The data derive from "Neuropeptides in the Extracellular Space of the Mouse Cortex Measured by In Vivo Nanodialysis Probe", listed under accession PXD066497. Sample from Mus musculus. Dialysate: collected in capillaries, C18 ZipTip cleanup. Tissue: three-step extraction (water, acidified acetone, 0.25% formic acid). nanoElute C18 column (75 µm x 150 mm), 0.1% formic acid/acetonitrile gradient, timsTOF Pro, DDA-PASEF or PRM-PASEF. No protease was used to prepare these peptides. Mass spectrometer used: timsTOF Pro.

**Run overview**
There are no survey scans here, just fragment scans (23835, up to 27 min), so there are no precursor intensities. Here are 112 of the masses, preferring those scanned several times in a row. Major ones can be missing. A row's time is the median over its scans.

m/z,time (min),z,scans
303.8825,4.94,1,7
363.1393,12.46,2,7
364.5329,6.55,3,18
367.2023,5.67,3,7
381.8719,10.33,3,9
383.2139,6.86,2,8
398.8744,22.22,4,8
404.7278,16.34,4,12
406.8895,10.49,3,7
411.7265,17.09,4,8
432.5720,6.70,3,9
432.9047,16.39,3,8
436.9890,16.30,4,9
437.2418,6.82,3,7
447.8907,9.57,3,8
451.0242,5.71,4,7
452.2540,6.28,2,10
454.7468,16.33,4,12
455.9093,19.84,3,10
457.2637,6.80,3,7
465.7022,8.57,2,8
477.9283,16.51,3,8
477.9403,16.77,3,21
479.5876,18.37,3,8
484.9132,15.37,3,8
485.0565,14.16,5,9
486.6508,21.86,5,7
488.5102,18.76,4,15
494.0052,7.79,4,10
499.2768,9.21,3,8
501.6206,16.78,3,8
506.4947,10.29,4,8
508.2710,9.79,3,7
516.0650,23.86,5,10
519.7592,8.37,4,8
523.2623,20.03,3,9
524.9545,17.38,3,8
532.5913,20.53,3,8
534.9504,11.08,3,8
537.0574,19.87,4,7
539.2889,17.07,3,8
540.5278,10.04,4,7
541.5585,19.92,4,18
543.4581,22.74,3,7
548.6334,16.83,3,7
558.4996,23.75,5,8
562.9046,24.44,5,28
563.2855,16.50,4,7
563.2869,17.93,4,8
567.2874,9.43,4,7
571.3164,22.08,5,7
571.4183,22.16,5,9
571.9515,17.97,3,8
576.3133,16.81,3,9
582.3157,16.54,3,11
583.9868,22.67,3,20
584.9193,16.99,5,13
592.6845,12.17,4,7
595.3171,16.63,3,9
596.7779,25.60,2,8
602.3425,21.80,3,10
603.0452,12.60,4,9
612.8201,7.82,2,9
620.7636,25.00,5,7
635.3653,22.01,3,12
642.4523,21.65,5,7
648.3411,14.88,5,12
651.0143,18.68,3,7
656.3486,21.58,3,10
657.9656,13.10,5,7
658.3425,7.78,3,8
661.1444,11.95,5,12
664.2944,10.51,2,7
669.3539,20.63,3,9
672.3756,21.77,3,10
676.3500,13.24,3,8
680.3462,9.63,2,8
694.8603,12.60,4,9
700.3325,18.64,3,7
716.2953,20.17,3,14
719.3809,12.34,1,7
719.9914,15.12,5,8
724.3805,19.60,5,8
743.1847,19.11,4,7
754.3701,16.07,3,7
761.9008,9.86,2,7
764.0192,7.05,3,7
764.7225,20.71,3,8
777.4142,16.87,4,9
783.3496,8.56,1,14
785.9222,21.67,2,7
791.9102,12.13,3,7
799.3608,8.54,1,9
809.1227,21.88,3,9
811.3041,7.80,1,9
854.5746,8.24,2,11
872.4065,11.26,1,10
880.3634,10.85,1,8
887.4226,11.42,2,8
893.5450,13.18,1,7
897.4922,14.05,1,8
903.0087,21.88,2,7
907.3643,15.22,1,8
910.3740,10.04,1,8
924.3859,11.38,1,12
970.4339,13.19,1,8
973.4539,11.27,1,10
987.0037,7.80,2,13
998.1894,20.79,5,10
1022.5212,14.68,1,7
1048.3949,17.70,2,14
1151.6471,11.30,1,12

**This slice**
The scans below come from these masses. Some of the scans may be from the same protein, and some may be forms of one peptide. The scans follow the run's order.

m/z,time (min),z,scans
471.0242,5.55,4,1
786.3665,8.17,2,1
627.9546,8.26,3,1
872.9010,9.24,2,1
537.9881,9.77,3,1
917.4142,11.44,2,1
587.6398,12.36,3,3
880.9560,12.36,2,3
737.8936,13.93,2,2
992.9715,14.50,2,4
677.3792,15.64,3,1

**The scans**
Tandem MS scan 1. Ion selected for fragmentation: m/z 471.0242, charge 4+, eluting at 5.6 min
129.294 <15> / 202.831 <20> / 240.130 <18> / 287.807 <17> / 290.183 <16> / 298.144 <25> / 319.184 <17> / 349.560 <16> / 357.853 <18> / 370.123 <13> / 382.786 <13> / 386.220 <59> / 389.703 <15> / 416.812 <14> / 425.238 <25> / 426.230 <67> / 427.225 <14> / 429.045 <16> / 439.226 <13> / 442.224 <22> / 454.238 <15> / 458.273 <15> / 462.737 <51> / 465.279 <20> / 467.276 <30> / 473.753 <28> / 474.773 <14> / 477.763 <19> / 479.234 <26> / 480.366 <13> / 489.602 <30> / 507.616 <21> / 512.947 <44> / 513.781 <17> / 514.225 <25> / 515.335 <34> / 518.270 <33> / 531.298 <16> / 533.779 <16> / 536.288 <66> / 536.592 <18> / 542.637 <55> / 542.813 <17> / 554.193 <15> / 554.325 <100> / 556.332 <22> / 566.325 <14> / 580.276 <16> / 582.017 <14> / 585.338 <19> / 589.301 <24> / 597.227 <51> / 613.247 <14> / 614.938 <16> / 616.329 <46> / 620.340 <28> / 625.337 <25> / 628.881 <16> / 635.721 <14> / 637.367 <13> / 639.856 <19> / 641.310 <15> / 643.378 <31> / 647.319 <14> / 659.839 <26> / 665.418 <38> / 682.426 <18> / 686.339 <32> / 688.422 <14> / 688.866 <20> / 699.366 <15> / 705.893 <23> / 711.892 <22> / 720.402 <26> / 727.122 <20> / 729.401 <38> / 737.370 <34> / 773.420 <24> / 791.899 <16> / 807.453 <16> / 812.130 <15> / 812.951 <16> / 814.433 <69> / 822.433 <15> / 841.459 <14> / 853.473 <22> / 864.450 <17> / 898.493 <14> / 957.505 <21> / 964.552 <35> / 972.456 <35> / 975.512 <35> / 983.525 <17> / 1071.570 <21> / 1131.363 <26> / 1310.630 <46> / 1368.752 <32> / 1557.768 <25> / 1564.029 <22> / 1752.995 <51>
Annotated peaks:
536.288 → y10++
554.325 → b5
643.378 → y6
682.426 → b6
812.951 → y15++
1071.570 → y10
1752.995 → y16
Ranking: {"KKPAEKKPTTEEKKPAA": "high"}
Protein: Large ribosomal subunit protein uL4 (Rpl4, Q9D8E6)

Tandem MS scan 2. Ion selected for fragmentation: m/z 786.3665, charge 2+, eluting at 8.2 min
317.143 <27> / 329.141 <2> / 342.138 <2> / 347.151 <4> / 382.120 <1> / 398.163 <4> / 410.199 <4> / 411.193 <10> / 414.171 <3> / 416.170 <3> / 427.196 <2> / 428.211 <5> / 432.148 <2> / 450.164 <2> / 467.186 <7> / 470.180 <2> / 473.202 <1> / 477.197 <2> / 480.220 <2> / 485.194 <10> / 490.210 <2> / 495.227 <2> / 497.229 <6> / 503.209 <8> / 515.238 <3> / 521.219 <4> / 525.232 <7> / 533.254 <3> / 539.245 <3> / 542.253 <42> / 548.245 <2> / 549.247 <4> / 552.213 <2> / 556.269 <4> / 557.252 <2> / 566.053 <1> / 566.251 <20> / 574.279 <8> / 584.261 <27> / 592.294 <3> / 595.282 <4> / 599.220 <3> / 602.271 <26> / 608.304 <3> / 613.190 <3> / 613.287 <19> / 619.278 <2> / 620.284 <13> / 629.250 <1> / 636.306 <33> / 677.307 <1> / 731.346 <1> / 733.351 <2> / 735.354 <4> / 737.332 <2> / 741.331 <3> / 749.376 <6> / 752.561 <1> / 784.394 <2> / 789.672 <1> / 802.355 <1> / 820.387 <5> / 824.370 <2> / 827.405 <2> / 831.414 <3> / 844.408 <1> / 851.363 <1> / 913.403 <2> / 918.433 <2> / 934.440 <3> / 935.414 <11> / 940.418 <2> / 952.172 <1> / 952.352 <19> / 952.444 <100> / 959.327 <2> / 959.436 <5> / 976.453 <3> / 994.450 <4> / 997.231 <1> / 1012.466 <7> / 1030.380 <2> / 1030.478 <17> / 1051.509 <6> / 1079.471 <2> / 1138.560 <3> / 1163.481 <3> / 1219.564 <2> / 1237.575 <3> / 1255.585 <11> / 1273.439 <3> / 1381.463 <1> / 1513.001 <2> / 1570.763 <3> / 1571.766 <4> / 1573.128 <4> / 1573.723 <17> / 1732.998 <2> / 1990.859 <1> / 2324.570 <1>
Annotated peaks:
317.143 → y3
329.141 → b4-H2O
347.151 → b4
410.199 → PQPS internal
411.193 → PNQA internal
416.170 → b5-H2O
427.196 → y4-H2O
503.209 → b6-H2O
521.219 → b6
525.232 → y5-NH3
542.253 → y5
595.282 → y6-H2O
602.271 → b7-H2O
613.287 → y6
620.284 → b7
636.306 → PNQAPQ internal
934.440 → y9-H2O
935.414 → y9-NH3
952.444 → y9
959.436 → b10
1012.466 → b11-H2O
1030.478 → b11
1051.509 → y10
1237.575 → b13-H2O
1255.585 → b13
Ranking: {"STASSSVPNQAPQPSN": "high"}
Protein: Adaptin ear-binding coat-associated protein 1 (Necap1, Q9CR95)

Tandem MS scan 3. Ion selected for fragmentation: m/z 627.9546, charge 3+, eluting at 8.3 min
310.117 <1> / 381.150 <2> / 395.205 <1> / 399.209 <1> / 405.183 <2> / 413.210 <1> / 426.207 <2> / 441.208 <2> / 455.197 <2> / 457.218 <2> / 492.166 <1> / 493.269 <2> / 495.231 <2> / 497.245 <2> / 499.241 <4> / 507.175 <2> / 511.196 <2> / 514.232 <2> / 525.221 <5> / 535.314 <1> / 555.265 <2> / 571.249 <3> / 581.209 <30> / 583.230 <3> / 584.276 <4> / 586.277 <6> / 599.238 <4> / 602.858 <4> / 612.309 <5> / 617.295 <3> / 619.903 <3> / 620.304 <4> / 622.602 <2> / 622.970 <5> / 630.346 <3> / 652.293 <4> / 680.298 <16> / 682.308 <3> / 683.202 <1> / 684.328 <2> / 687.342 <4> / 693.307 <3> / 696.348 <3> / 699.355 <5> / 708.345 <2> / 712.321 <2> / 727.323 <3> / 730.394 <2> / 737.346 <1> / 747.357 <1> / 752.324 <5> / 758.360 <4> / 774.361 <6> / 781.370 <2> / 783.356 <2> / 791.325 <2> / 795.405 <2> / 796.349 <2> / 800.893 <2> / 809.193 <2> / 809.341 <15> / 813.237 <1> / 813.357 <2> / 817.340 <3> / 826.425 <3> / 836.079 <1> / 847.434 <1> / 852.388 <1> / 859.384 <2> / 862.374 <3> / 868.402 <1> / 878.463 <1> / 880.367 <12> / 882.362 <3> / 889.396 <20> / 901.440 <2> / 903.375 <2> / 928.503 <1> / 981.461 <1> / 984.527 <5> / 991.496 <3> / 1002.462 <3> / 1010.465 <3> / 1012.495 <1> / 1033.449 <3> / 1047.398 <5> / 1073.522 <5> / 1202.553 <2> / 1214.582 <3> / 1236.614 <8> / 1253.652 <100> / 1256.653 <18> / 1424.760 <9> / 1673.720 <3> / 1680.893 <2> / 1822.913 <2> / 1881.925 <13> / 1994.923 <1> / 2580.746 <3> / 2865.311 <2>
Annotated peaks:
680.298 → b7
687.342 → y7
737.346 → y15++
774.361 → y8
791.325 → b8-H2O
796.349 → b16++
809.341 → b8
852.388 → a9
862.374 → b9-H2O
880.367 → b9
889.396 → y9
1073.522 → y11
1202.553 → y12
Ranking: {"HAEADGVEALDSTSHAKSG": "high"}
Protein: Sortilin (Sort1, Q6PHU5)

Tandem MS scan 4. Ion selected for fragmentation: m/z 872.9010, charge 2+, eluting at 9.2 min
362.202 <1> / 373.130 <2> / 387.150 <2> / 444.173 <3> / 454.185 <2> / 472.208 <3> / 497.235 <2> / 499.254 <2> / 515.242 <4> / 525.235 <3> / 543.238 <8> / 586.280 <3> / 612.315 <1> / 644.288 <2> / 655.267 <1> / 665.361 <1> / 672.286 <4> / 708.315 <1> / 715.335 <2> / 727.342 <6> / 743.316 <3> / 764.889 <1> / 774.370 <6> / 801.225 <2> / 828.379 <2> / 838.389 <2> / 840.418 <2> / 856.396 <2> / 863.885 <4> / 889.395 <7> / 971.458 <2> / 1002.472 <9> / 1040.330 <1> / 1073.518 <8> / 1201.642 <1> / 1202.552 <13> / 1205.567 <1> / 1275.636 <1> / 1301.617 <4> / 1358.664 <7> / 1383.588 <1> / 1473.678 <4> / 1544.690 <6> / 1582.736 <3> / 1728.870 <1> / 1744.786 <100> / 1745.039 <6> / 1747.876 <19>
Relative to scan 3, the neutral mass is about 137.05 Da lighter. Shared peaks include that scan's y8, y9, y11 and y12. Moved by the same mass: scan 3's b7 to 543.238 (b6 here), b8 to 672.286 (b7 here), b9 to 743.316 (b8 here).
Annotated peaks:
362.202 → y4
387.150 → b4
444.173 → b5
499.254 → y5
515.242 → a6
525.235 → b6-H2O
543.238 → b6
586.280 → y6
644.288 → a7
672.286 → b7
743.316 → b8
774.370 → y8
828.379 → y17-H2O++
838.389 → b9-H2O
856.396 → b9
863.885 → precursor-H2O++
889.395 → y9
1002.472 → y10
1073.518 → y11
1202.552 → y12
1301.617 → y13
1358.664 → y14
1383.588 → b14
1473.678 → y15
1544.690 → y16
1582.736 → b16
1744.786 → precursor
Ranking: {"AEADGVEALDSTSHAKSG": "very high"}
Protein: Sortilin (Sort1, Q6PHU5)

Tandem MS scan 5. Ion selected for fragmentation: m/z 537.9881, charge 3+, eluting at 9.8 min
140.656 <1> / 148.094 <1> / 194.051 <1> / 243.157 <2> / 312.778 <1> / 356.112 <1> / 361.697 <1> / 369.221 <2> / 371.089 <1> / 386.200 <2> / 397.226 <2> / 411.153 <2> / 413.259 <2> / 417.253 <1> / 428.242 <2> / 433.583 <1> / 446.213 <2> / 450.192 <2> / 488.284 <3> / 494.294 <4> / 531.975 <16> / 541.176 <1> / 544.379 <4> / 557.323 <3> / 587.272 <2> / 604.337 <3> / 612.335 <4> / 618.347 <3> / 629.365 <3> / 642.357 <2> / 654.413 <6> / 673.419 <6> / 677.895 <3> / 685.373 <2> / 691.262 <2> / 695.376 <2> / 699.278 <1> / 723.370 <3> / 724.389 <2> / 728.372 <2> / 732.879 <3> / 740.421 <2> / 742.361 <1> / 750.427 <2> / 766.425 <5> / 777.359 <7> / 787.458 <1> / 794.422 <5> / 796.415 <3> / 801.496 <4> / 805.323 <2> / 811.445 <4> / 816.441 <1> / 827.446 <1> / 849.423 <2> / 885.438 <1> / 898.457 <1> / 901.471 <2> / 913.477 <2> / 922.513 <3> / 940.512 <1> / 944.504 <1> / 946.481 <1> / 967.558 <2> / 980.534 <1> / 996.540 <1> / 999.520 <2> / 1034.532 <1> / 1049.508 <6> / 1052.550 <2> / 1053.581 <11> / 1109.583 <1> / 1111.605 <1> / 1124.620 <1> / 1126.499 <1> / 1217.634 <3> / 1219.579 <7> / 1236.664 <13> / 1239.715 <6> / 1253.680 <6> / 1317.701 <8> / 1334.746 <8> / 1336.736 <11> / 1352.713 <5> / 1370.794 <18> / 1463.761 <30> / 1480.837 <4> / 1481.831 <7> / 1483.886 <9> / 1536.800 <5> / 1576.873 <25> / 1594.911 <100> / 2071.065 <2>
Annotated peaks:
361.697 → b6-H2O++
397.226 → b7-H2O++
531.975 → precursor-H2O+++
544.379 → y5
618.347 → b11-H2O++
673.419 → y6
723.370 → b6-NH3
794.422 → b7-NH3
811.445 → b7
922.513 → b8-NH3
1236.664 → b11-NH3
1239.715 → y11-NH3
1253.680 → b11
1334.746 → b12-H2O
1370.794 → y12
1480.837 → b13
1483.886 → y13
Ranking: {"QLNDRLAKEGKVKL": "very high"}
Protein: Dual specificity protein phosphatase 3 (Dusp3, Q9D7X3)

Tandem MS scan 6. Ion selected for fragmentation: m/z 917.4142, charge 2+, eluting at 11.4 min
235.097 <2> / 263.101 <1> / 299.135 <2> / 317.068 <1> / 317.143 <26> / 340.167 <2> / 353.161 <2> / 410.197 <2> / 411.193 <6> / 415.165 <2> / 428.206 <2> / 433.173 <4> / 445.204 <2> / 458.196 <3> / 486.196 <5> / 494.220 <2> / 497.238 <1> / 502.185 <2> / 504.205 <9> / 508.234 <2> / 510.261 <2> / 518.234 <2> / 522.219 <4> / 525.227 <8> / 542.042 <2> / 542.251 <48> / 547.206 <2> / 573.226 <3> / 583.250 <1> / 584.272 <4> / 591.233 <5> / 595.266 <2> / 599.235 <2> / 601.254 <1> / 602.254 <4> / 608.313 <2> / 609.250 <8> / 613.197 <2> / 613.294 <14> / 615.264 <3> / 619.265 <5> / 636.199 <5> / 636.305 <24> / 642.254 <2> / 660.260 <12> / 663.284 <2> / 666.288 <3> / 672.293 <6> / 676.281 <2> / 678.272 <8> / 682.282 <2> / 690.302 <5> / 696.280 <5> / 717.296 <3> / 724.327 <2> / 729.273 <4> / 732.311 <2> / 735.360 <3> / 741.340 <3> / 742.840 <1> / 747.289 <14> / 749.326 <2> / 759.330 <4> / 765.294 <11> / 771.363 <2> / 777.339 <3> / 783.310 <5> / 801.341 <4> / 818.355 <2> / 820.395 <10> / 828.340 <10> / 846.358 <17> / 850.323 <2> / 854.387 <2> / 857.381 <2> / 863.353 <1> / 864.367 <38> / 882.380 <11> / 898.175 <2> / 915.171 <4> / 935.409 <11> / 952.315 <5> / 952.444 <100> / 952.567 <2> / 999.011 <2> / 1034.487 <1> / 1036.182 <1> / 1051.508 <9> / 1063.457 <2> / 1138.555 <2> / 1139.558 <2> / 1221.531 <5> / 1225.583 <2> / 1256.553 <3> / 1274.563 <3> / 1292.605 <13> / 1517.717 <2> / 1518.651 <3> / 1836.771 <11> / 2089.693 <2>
Relative to scan 2, this peptide measures about 262.10 Da heavier. Recurring here: that scan's y3, y5, y6, y9 and y10. Moved by the same mass: that scan's b4 to 609.250 (b6 here), b6 to 783.310 (b8 here), b7 to 882.380 (b9 here), b10 to 1221.531 (b12 here).
Annotated peaks:
263.101 → b2
299.135 → y3-H2O
317.143 → y3
433.173 → b4-H2O
445.204 → y4
494.220 → a5
504.205 → b5-H2O
522.219 → b5
525.227 → y5-NH3
542.251 → y5
591.233 → b6-H2O
609.250 → b6
613.294 → y6
636.305 → PNQAPQ internal
678.272 → b7-H2O
696.280 → b7
724.327 → y7-NH3
741.340 → y7
765.294 → b8-H2O
783.310 → b8
854.387 → a9
864.367 → b9-H2O
882.380 → b9
935.409 → y9-NH3
952.444 → y9
1034.487 → y10-NH3
1051.508 → y10
1138.555 → y11
1139.558 → y11 13C
1221.531 → b12
1225.583 → y12
1274.563 → b13-H2O
Ranking: {"DFSTASSSVPNQAPQPSN": "very high"}
Protein: Adaptin ear-binding coat-associated protein 1 (Necap1, Q9CR95)

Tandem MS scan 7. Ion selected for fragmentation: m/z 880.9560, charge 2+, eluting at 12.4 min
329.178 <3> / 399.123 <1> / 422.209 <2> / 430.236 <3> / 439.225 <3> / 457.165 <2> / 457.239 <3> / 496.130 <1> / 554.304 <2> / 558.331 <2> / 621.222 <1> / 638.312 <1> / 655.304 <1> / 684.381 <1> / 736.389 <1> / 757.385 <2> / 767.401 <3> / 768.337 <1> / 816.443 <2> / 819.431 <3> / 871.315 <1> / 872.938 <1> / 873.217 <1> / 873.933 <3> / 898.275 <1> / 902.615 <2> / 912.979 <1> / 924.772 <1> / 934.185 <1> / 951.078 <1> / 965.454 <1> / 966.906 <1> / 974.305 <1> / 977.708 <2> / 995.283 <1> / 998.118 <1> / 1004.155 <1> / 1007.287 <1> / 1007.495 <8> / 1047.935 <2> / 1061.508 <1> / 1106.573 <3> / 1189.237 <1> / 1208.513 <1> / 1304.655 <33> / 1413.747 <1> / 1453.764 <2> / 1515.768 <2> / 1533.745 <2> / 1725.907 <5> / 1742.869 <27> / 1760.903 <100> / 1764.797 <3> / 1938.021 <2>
Annotated peaks:
329.178 → b3
430.236 → y4
439.225 → b4-H2O
457.239 → b4
554.304 → b5
558.331 → y5
638.312 → b6-NH3
736.389 → b7-H2O
767.401 → y14++
819.431 → y7
1007.495 → y9
1106.573 → y10
1304.655 → y12
1515.768 → y14-H2O
1533.745 → y14
1760.903 → precursor
Ranking: {"QVTQPTVGMNFKTPRG": "very high"}
Protein: Small ribosomal subunit protein eS17 (Rps17, P63276)

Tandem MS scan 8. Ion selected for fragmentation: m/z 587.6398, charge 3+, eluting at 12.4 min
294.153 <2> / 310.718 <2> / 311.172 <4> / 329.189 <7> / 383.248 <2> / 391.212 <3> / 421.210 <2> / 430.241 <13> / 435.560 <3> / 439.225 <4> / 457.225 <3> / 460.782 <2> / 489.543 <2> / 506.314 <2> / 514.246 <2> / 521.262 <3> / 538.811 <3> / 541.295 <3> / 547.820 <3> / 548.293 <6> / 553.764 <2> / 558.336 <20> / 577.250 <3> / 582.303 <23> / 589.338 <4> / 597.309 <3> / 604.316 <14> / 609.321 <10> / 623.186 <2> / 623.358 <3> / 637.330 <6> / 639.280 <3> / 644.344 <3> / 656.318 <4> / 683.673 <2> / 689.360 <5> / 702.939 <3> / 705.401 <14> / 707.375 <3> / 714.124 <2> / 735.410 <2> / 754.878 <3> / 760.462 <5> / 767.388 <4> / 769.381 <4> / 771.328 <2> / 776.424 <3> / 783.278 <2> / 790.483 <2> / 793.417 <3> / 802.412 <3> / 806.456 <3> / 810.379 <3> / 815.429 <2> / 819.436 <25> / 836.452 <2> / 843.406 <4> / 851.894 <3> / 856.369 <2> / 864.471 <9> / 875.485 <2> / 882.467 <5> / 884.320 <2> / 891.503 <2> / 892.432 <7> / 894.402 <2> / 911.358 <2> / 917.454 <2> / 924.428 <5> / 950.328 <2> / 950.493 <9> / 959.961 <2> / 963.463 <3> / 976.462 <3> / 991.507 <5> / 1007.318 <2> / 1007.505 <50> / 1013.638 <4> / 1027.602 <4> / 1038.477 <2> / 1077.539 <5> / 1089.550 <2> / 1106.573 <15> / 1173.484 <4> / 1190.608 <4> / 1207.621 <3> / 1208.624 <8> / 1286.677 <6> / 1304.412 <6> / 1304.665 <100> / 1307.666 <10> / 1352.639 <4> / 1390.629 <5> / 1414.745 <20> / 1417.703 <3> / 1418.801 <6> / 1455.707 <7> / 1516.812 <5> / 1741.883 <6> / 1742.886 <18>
The same neutral mass as scan 7, at another charge and at about the same time. The peaks in common include that scan's y4, y5, y7, y9, y10, y12 and y14++.
Annotated peaks:
311.172 → b3-H2O
329.189 → y3
430.241 → y4
439.225 → b4-H2O
558.336 → y5
604.316 → y11++
637.330 → b6-H2O
705.401 → y6
767.388 → y14++
793.417 → b8-H2O
802.412 → y7-NH3
819.436 → y7
950.493 → y8
1007.505 → y9
1089.550 → y10-NH3
1106.573 → y10
1190.608 → y11-NH3
1207.621 → y11
1286.677 → y12-H2O
1304.665 → y12
1414.745 → y13-H2O
Ranking: {"QVTQPTVGMNFKTPRG": "very high"}
Protein: Small ribosomal subunit protein eS17 (Rps17, P63276)

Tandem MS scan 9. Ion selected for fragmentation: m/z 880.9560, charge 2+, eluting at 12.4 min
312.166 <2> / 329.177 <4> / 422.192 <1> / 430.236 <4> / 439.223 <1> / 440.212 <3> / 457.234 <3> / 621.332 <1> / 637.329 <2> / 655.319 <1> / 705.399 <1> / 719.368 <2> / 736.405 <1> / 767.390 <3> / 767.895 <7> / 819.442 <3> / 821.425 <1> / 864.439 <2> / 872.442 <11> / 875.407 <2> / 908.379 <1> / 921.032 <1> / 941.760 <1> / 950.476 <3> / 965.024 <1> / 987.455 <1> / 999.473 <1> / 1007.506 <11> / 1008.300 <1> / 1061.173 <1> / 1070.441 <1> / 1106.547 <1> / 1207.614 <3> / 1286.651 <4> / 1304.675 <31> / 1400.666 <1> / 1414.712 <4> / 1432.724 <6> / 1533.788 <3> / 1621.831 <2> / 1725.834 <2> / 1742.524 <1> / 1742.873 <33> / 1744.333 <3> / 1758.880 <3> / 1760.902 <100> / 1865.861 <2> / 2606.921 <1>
The same precursor as scan 7 and at about the same time. The peaks in common include scan 7's b3, b4, y4, y7, y9, y12 and y14++.
Annotated peaks:
312.166 → y3-NH3
329.177 → b3
430.236 → y4
439.223 → b4-H2O
440.212 → b4-NH3
457.234 → b4
637.329 → b6-H2O
705.399 → y6
736.405 → b7-H2O
767.390 → y14++
819.442 → y7
872.442 → precursor-NH3++
950.476 → y8
1007.506 → y9
1207.614 → y11
1286.651 → y12-H2O
1304.675 → y12
1414.712 → b13-H2O
1432.724 → b13
1533.788 → y14
1760.902 → precursor
Ranking: {"QVTQPTVGMNFKTPRG": "very high"}
Protein: Small ribosomal subunit protein eS17 (Rps17, P63276)

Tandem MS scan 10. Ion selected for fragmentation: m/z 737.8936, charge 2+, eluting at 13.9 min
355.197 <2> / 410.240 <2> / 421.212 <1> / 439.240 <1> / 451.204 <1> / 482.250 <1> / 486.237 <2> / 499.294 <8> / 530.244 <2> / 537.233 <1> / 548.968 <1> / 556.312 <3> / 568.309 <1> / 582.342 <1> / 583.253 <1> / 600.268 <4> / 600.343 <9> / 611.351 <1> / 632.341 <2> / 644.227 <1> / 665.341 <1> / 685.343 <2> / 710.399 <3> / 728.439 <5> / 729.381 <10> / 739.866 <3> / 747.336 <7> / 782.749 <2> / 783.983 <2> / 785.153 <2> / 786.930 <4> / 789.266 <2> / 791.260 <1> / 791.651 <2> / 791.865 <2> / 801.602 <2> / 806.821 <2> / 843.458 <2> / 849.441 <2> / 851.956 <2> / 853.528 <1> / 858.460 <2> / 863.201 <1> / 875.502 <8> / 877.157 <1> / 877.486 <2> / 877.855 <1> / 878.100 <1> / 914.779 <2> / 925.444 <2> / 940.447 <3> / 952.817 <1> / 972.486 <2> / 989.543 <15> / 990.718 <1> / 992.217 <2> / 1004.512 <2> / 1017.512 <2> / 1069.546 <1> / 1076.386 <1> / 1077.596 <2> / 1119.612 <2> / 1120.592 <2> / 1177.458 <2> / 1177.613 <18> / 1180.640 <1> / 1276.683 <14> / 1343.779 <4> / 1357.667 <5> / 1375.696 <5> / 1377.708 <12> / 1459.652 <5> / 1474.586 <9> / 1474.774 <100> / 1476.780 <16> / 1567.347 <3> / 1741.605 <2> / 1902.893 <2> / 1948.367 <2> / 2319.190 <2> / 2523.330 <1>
Annotated peaks:
355.197 → b4
486.237 → b5
499.294 → y5
582.342 → y6-H2O
583.253 → b6-NH3
600.343 → y6
728.439 → y7
729.381 → precursor-NH3++
747.336 → b7
875.502 → y8
989.543 → y9
1120.592 → y10
1177.613 → y11
1276.683 → y12
1377.708 → y13
1474.774 → precursor
Ranking: {"PTVGMNFKTPRGAV": "very high"}
Protein: Small ribosomal subunit protein eS17 (Rps17, P63276)

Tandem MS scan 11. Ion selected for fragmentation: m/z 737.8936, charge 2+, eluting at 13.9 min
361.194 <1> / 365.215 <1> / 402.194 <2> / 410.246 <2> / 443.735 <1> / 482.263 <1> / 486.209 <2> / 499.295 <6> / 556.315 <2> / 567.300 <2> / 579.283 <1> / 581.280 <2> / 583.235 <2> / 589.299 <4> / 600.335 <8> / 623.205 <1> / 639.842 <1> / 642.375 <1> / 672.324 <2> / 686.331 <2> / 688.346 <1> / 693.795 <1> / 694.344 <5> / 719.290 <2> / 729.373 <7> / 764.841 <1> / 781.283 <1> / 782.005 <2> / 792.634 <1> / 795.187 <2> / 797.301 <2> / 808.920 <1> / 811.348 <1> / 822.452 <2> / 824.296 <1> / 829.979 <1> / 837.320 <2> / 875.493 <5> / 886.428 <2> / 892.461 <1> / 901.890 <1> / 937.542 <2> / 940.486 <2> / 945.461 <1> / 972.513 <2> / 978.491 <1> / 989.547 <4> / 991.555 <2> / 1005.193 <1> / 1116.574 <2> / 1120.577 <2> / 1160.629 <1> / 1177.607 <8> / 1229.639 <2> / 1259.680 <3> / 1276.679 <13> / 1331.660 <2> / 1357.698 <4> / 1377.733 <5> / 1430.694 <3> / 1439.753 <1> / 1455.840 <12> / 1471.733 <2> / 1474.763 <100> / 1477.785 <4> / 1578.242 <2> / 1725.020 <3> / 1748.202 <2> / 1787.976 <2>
Same precursor as scan 10 and at about the same time. Recurring here: that scan's y5, y6, y8, y9, y10, y11, y12 and y13.
Annotated peaks:
482.263 → y5-NH3
499.295 → y5
589.299 → y11++
600.335 → y6
729.373 → precursor-NH3++
875.493 → y8
972.513 → y9-NH3
989.547 → y9
1120.577 → y10
1177.607 → y11
1229.639 → b11
1276.679 → y12
1357.698 → b13
1377.733 → y13
Ranking: {"PTVGMNFKTPRGAV": "very high"}
Protein: Small ribosomal subunit protein eS17 (Rps17, P63276)

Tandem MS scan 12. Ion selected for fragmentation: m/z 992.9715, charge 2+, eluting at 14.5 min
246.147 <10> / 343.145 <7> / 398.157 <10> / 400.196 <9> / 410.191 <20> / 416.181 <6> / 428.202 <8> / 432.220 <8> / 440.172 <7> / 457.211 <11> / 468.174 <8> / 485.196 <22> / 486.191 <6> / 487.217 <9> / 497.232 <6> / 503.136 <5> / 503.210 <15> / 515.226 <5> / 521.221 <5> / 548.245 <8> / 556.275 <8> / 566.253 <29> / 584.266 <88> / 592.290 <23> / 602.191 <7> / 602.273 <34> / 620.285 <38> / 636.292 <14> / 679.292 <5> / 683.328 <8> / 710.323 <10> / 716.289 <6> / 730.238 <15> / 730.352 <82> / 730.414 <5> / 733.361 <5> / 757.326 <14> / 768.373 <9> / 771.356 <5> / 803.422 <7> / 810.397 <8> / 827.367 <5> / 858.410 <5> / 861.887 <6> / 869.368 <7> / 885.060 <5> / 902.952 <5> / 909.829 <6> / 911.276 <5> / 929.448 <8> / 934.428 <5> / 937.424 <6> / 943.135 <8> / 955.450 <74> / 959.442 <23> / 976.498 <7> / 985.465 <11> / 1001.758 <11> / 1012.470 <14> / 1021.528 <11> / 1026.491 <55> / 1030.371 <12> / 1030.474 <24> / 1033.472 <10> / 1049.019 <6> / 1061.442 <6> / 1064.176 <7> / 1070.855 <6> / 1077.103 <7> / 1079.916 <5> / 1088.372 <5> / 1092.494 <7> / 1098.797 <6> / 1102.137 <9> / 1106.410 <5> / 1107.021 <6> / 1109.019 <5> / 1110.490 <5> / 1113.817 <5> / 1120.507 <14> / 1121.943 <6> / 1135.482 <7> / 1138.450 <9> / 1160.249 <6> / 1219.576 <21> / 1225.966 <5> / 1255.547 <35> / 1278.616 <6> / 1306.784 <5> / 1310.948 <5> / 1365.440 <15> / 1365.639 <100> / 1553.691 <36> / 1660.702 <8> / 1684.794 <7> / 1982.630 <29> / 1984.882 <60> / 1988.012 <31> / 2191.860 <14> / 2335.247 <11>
Against scan 2, the neutral mass is about 413.21 Da heavier. Shared peaks include scan 2's b6, b7, b10 and b11. Moved by the same mass: that scan's y3 to 730.352 (y6 here), y5 to 955.450 (y8 here), y6 to 1026.491 (y9 here), y9 to 1365.639 (y12 here).
Annotated peaks:
246.147 → y2
400.196 → NWV internal
416.181 → b5-H2O
432.220 → y3
503.210 → b6-H2O
521.221 → b6
592.290 → a7
602.273 → b7-H2O
620.285 → b7
710.323 → PQPSNW internal
730.352 → y6
858.410 → y7
955.450 → y8
959.442 → b10
1012.470 → b11-H2O
1026.491 → y9
1030.474 → b11
1110.490 → b12-NH3
1365.639 → y12
1553.691 → b16
Ranking: {"STASSSVPNQAPQPSNWVQ": "high"}
Protein: Adaptin ear-binding coat-associated protein 1 (Necap1, Q9CR95)

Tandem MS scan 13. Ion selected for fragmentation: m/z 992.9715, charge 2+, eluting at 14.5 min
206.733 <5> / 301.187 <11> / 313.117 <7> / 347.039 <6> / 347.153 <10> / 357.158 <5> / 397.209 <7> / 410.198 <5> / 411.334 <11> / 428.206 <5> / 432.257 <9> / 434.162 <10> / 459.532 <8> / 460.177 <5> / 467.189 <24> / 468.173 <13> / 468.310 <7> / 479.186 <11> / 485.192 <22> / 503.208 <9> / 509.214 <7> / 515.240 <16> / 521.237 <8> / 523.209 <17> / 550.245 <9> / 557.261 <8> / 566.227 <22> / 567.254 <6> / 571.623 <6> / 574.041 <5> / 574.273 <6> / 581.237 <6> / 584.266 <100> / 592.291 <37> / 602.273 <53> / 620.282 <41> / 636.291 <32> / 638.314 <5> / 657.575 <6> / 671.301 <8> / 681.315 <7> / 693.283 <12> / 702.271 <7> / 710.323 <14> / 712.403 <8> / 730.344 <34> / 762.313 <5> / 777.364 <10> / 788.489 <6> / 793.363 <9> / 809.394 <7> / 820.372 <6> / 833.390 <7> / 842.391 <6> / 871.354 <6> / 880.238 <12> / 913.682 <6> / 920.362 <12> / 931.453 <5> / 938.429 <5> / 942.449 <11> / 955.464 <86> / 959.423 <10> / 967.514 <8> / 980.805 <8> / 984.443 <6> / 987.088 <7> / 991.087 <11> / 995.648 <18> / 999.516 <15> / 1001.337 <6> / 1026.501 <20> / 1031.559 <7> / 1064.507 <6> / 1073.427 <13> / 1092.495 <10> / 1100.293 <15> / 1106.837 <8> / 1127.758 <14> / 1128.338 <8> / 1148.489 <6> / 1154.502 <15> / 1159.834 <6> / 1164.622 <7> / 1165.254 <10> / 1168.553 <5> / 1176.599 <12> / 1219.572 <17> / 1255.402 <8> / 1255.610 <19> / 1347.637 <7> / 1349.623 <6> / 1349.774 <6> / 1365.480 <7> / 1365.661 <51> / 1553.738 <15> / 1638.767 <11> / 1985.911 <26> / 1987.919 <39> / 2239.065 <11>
The same precursor as scan 12 and at about the same time. Shared peaks include scan 12's b7, y6, y8, y9 and y12.
Annotated peaks:
347.153 → b4
503.208 → b6-H2O
592.291 → a7
602.273 → b7-H2O
620.282 → b7
710.323 → PQPSNW internal
730.344 → y6
938.429 → y8-NH3
955.464 → y8
984.443 → precursor-NH3++
1026.501 → y9
1255.610 → b13
1347.637 → y12-H2O
1365.661 → y12
1553.738 → b16
1638.767 → y15
Ranking: {"STASSSVPNQAPQPSNWVQ": "high"}
Protein: Adaptin ear-binding coat-associated protein 1 (Necap1, Q9CR95)

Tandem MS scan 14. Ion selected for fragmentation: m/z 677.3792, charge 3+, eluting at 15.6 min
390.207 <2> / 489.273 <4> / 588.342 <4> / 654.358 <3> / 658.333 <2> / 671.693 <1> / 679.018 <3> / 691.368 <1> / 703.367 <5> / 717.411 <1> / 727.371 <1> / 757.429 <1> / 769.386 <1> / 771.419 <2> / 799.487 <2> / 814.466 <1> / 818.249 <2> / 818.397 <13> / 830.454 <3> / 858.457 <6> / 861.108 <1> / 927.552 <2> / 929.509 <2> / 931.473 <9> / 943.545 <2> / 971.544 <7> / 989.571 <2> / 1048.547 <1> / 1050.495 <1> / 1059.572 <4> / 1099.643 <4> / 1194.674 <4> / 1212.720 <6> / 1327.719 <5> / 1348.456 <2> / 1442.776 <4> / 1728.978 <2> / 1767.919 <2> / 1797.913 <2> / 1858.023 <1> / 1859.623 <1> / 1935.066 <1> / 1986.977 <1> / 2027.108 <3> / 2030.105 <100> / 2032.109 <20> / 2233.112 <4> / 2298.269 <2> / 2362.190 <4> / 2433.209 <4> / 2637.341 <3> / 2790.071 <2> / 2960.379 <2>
Annotated peaks:
390.207 → y3
489.273 → y4
588.342 → y5
671.693 → precursor-NH3+++
703.367 → y6
727.371 → b7-H2O
771.419 → b14++
814.466 → y14++
818.397 → y7
858.457 → b8
929.509 → y16++
931.473 → y8
943.545 → a9
971.544 → b9
1059.572 → y9
1099.643 → b10
1212.720 → b11
1442.776 → b13
1728.978 → y15
1858.023 → y16
2030.105 → precursor
Ranking: {"ATETVRSILKIDDVVNTR": "very high"}
Protein: T-complex protein 1 subunit delta (Cct4, P80315)

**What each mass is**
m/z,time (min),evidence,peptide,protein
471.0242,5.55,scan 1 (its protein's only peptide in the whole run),KKPAEKKPTTEEKKPAA,Rpl4 (rests on one peptide)
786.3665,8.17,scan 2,STASSSVPNQAPQPSN,Necap1
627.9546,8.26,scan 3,HAEADGVEALDSTSHAKSG,Sort1
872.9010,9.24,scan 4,AEADGVEALDSTSHAKSG,Sort1
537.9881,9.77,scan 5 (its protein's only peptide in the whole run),QLNDRLAKEGKVKL,Dusp3 (rests on one peptide)
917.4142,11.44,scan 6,DFSTASSSVPNQAPQPSN,Necap1
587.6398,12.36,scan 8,QVTQPTVGMNFKTPRG,Rps17
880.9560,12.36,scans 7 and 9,QVTQPTVGMNFKTPRG,Rps17
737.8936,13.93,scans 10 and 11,PTVGMNFKTPRGAV,Rps17
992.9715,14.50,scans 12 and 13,STASSSVPNQAPQPSNWVQ,Necap1
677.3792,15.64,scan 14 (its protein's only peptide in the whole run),ATETVRSILKIDDVVNTR,Cct4 (rests on one peptide)

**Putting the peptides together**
- Scans 2, 6, 12 and 13: 3 peptides of Adaptin ear-binding coat-associated protein 1 (Necap1, Q9CR95). These scans cover residues 254-274 of its 275 residues.
- Scans 3 and 4: 2 peptides of Sortilin (Sort1, Q6PHU5). These scans cover residues 796-814 of its 825 residues.
- Scans 7, 8, 9, 10 and 11: 2 peptides of Small ribosomal subunit protein eS17 (Rps17, P63276). These scans cover residues 118-135 of its 135 residues.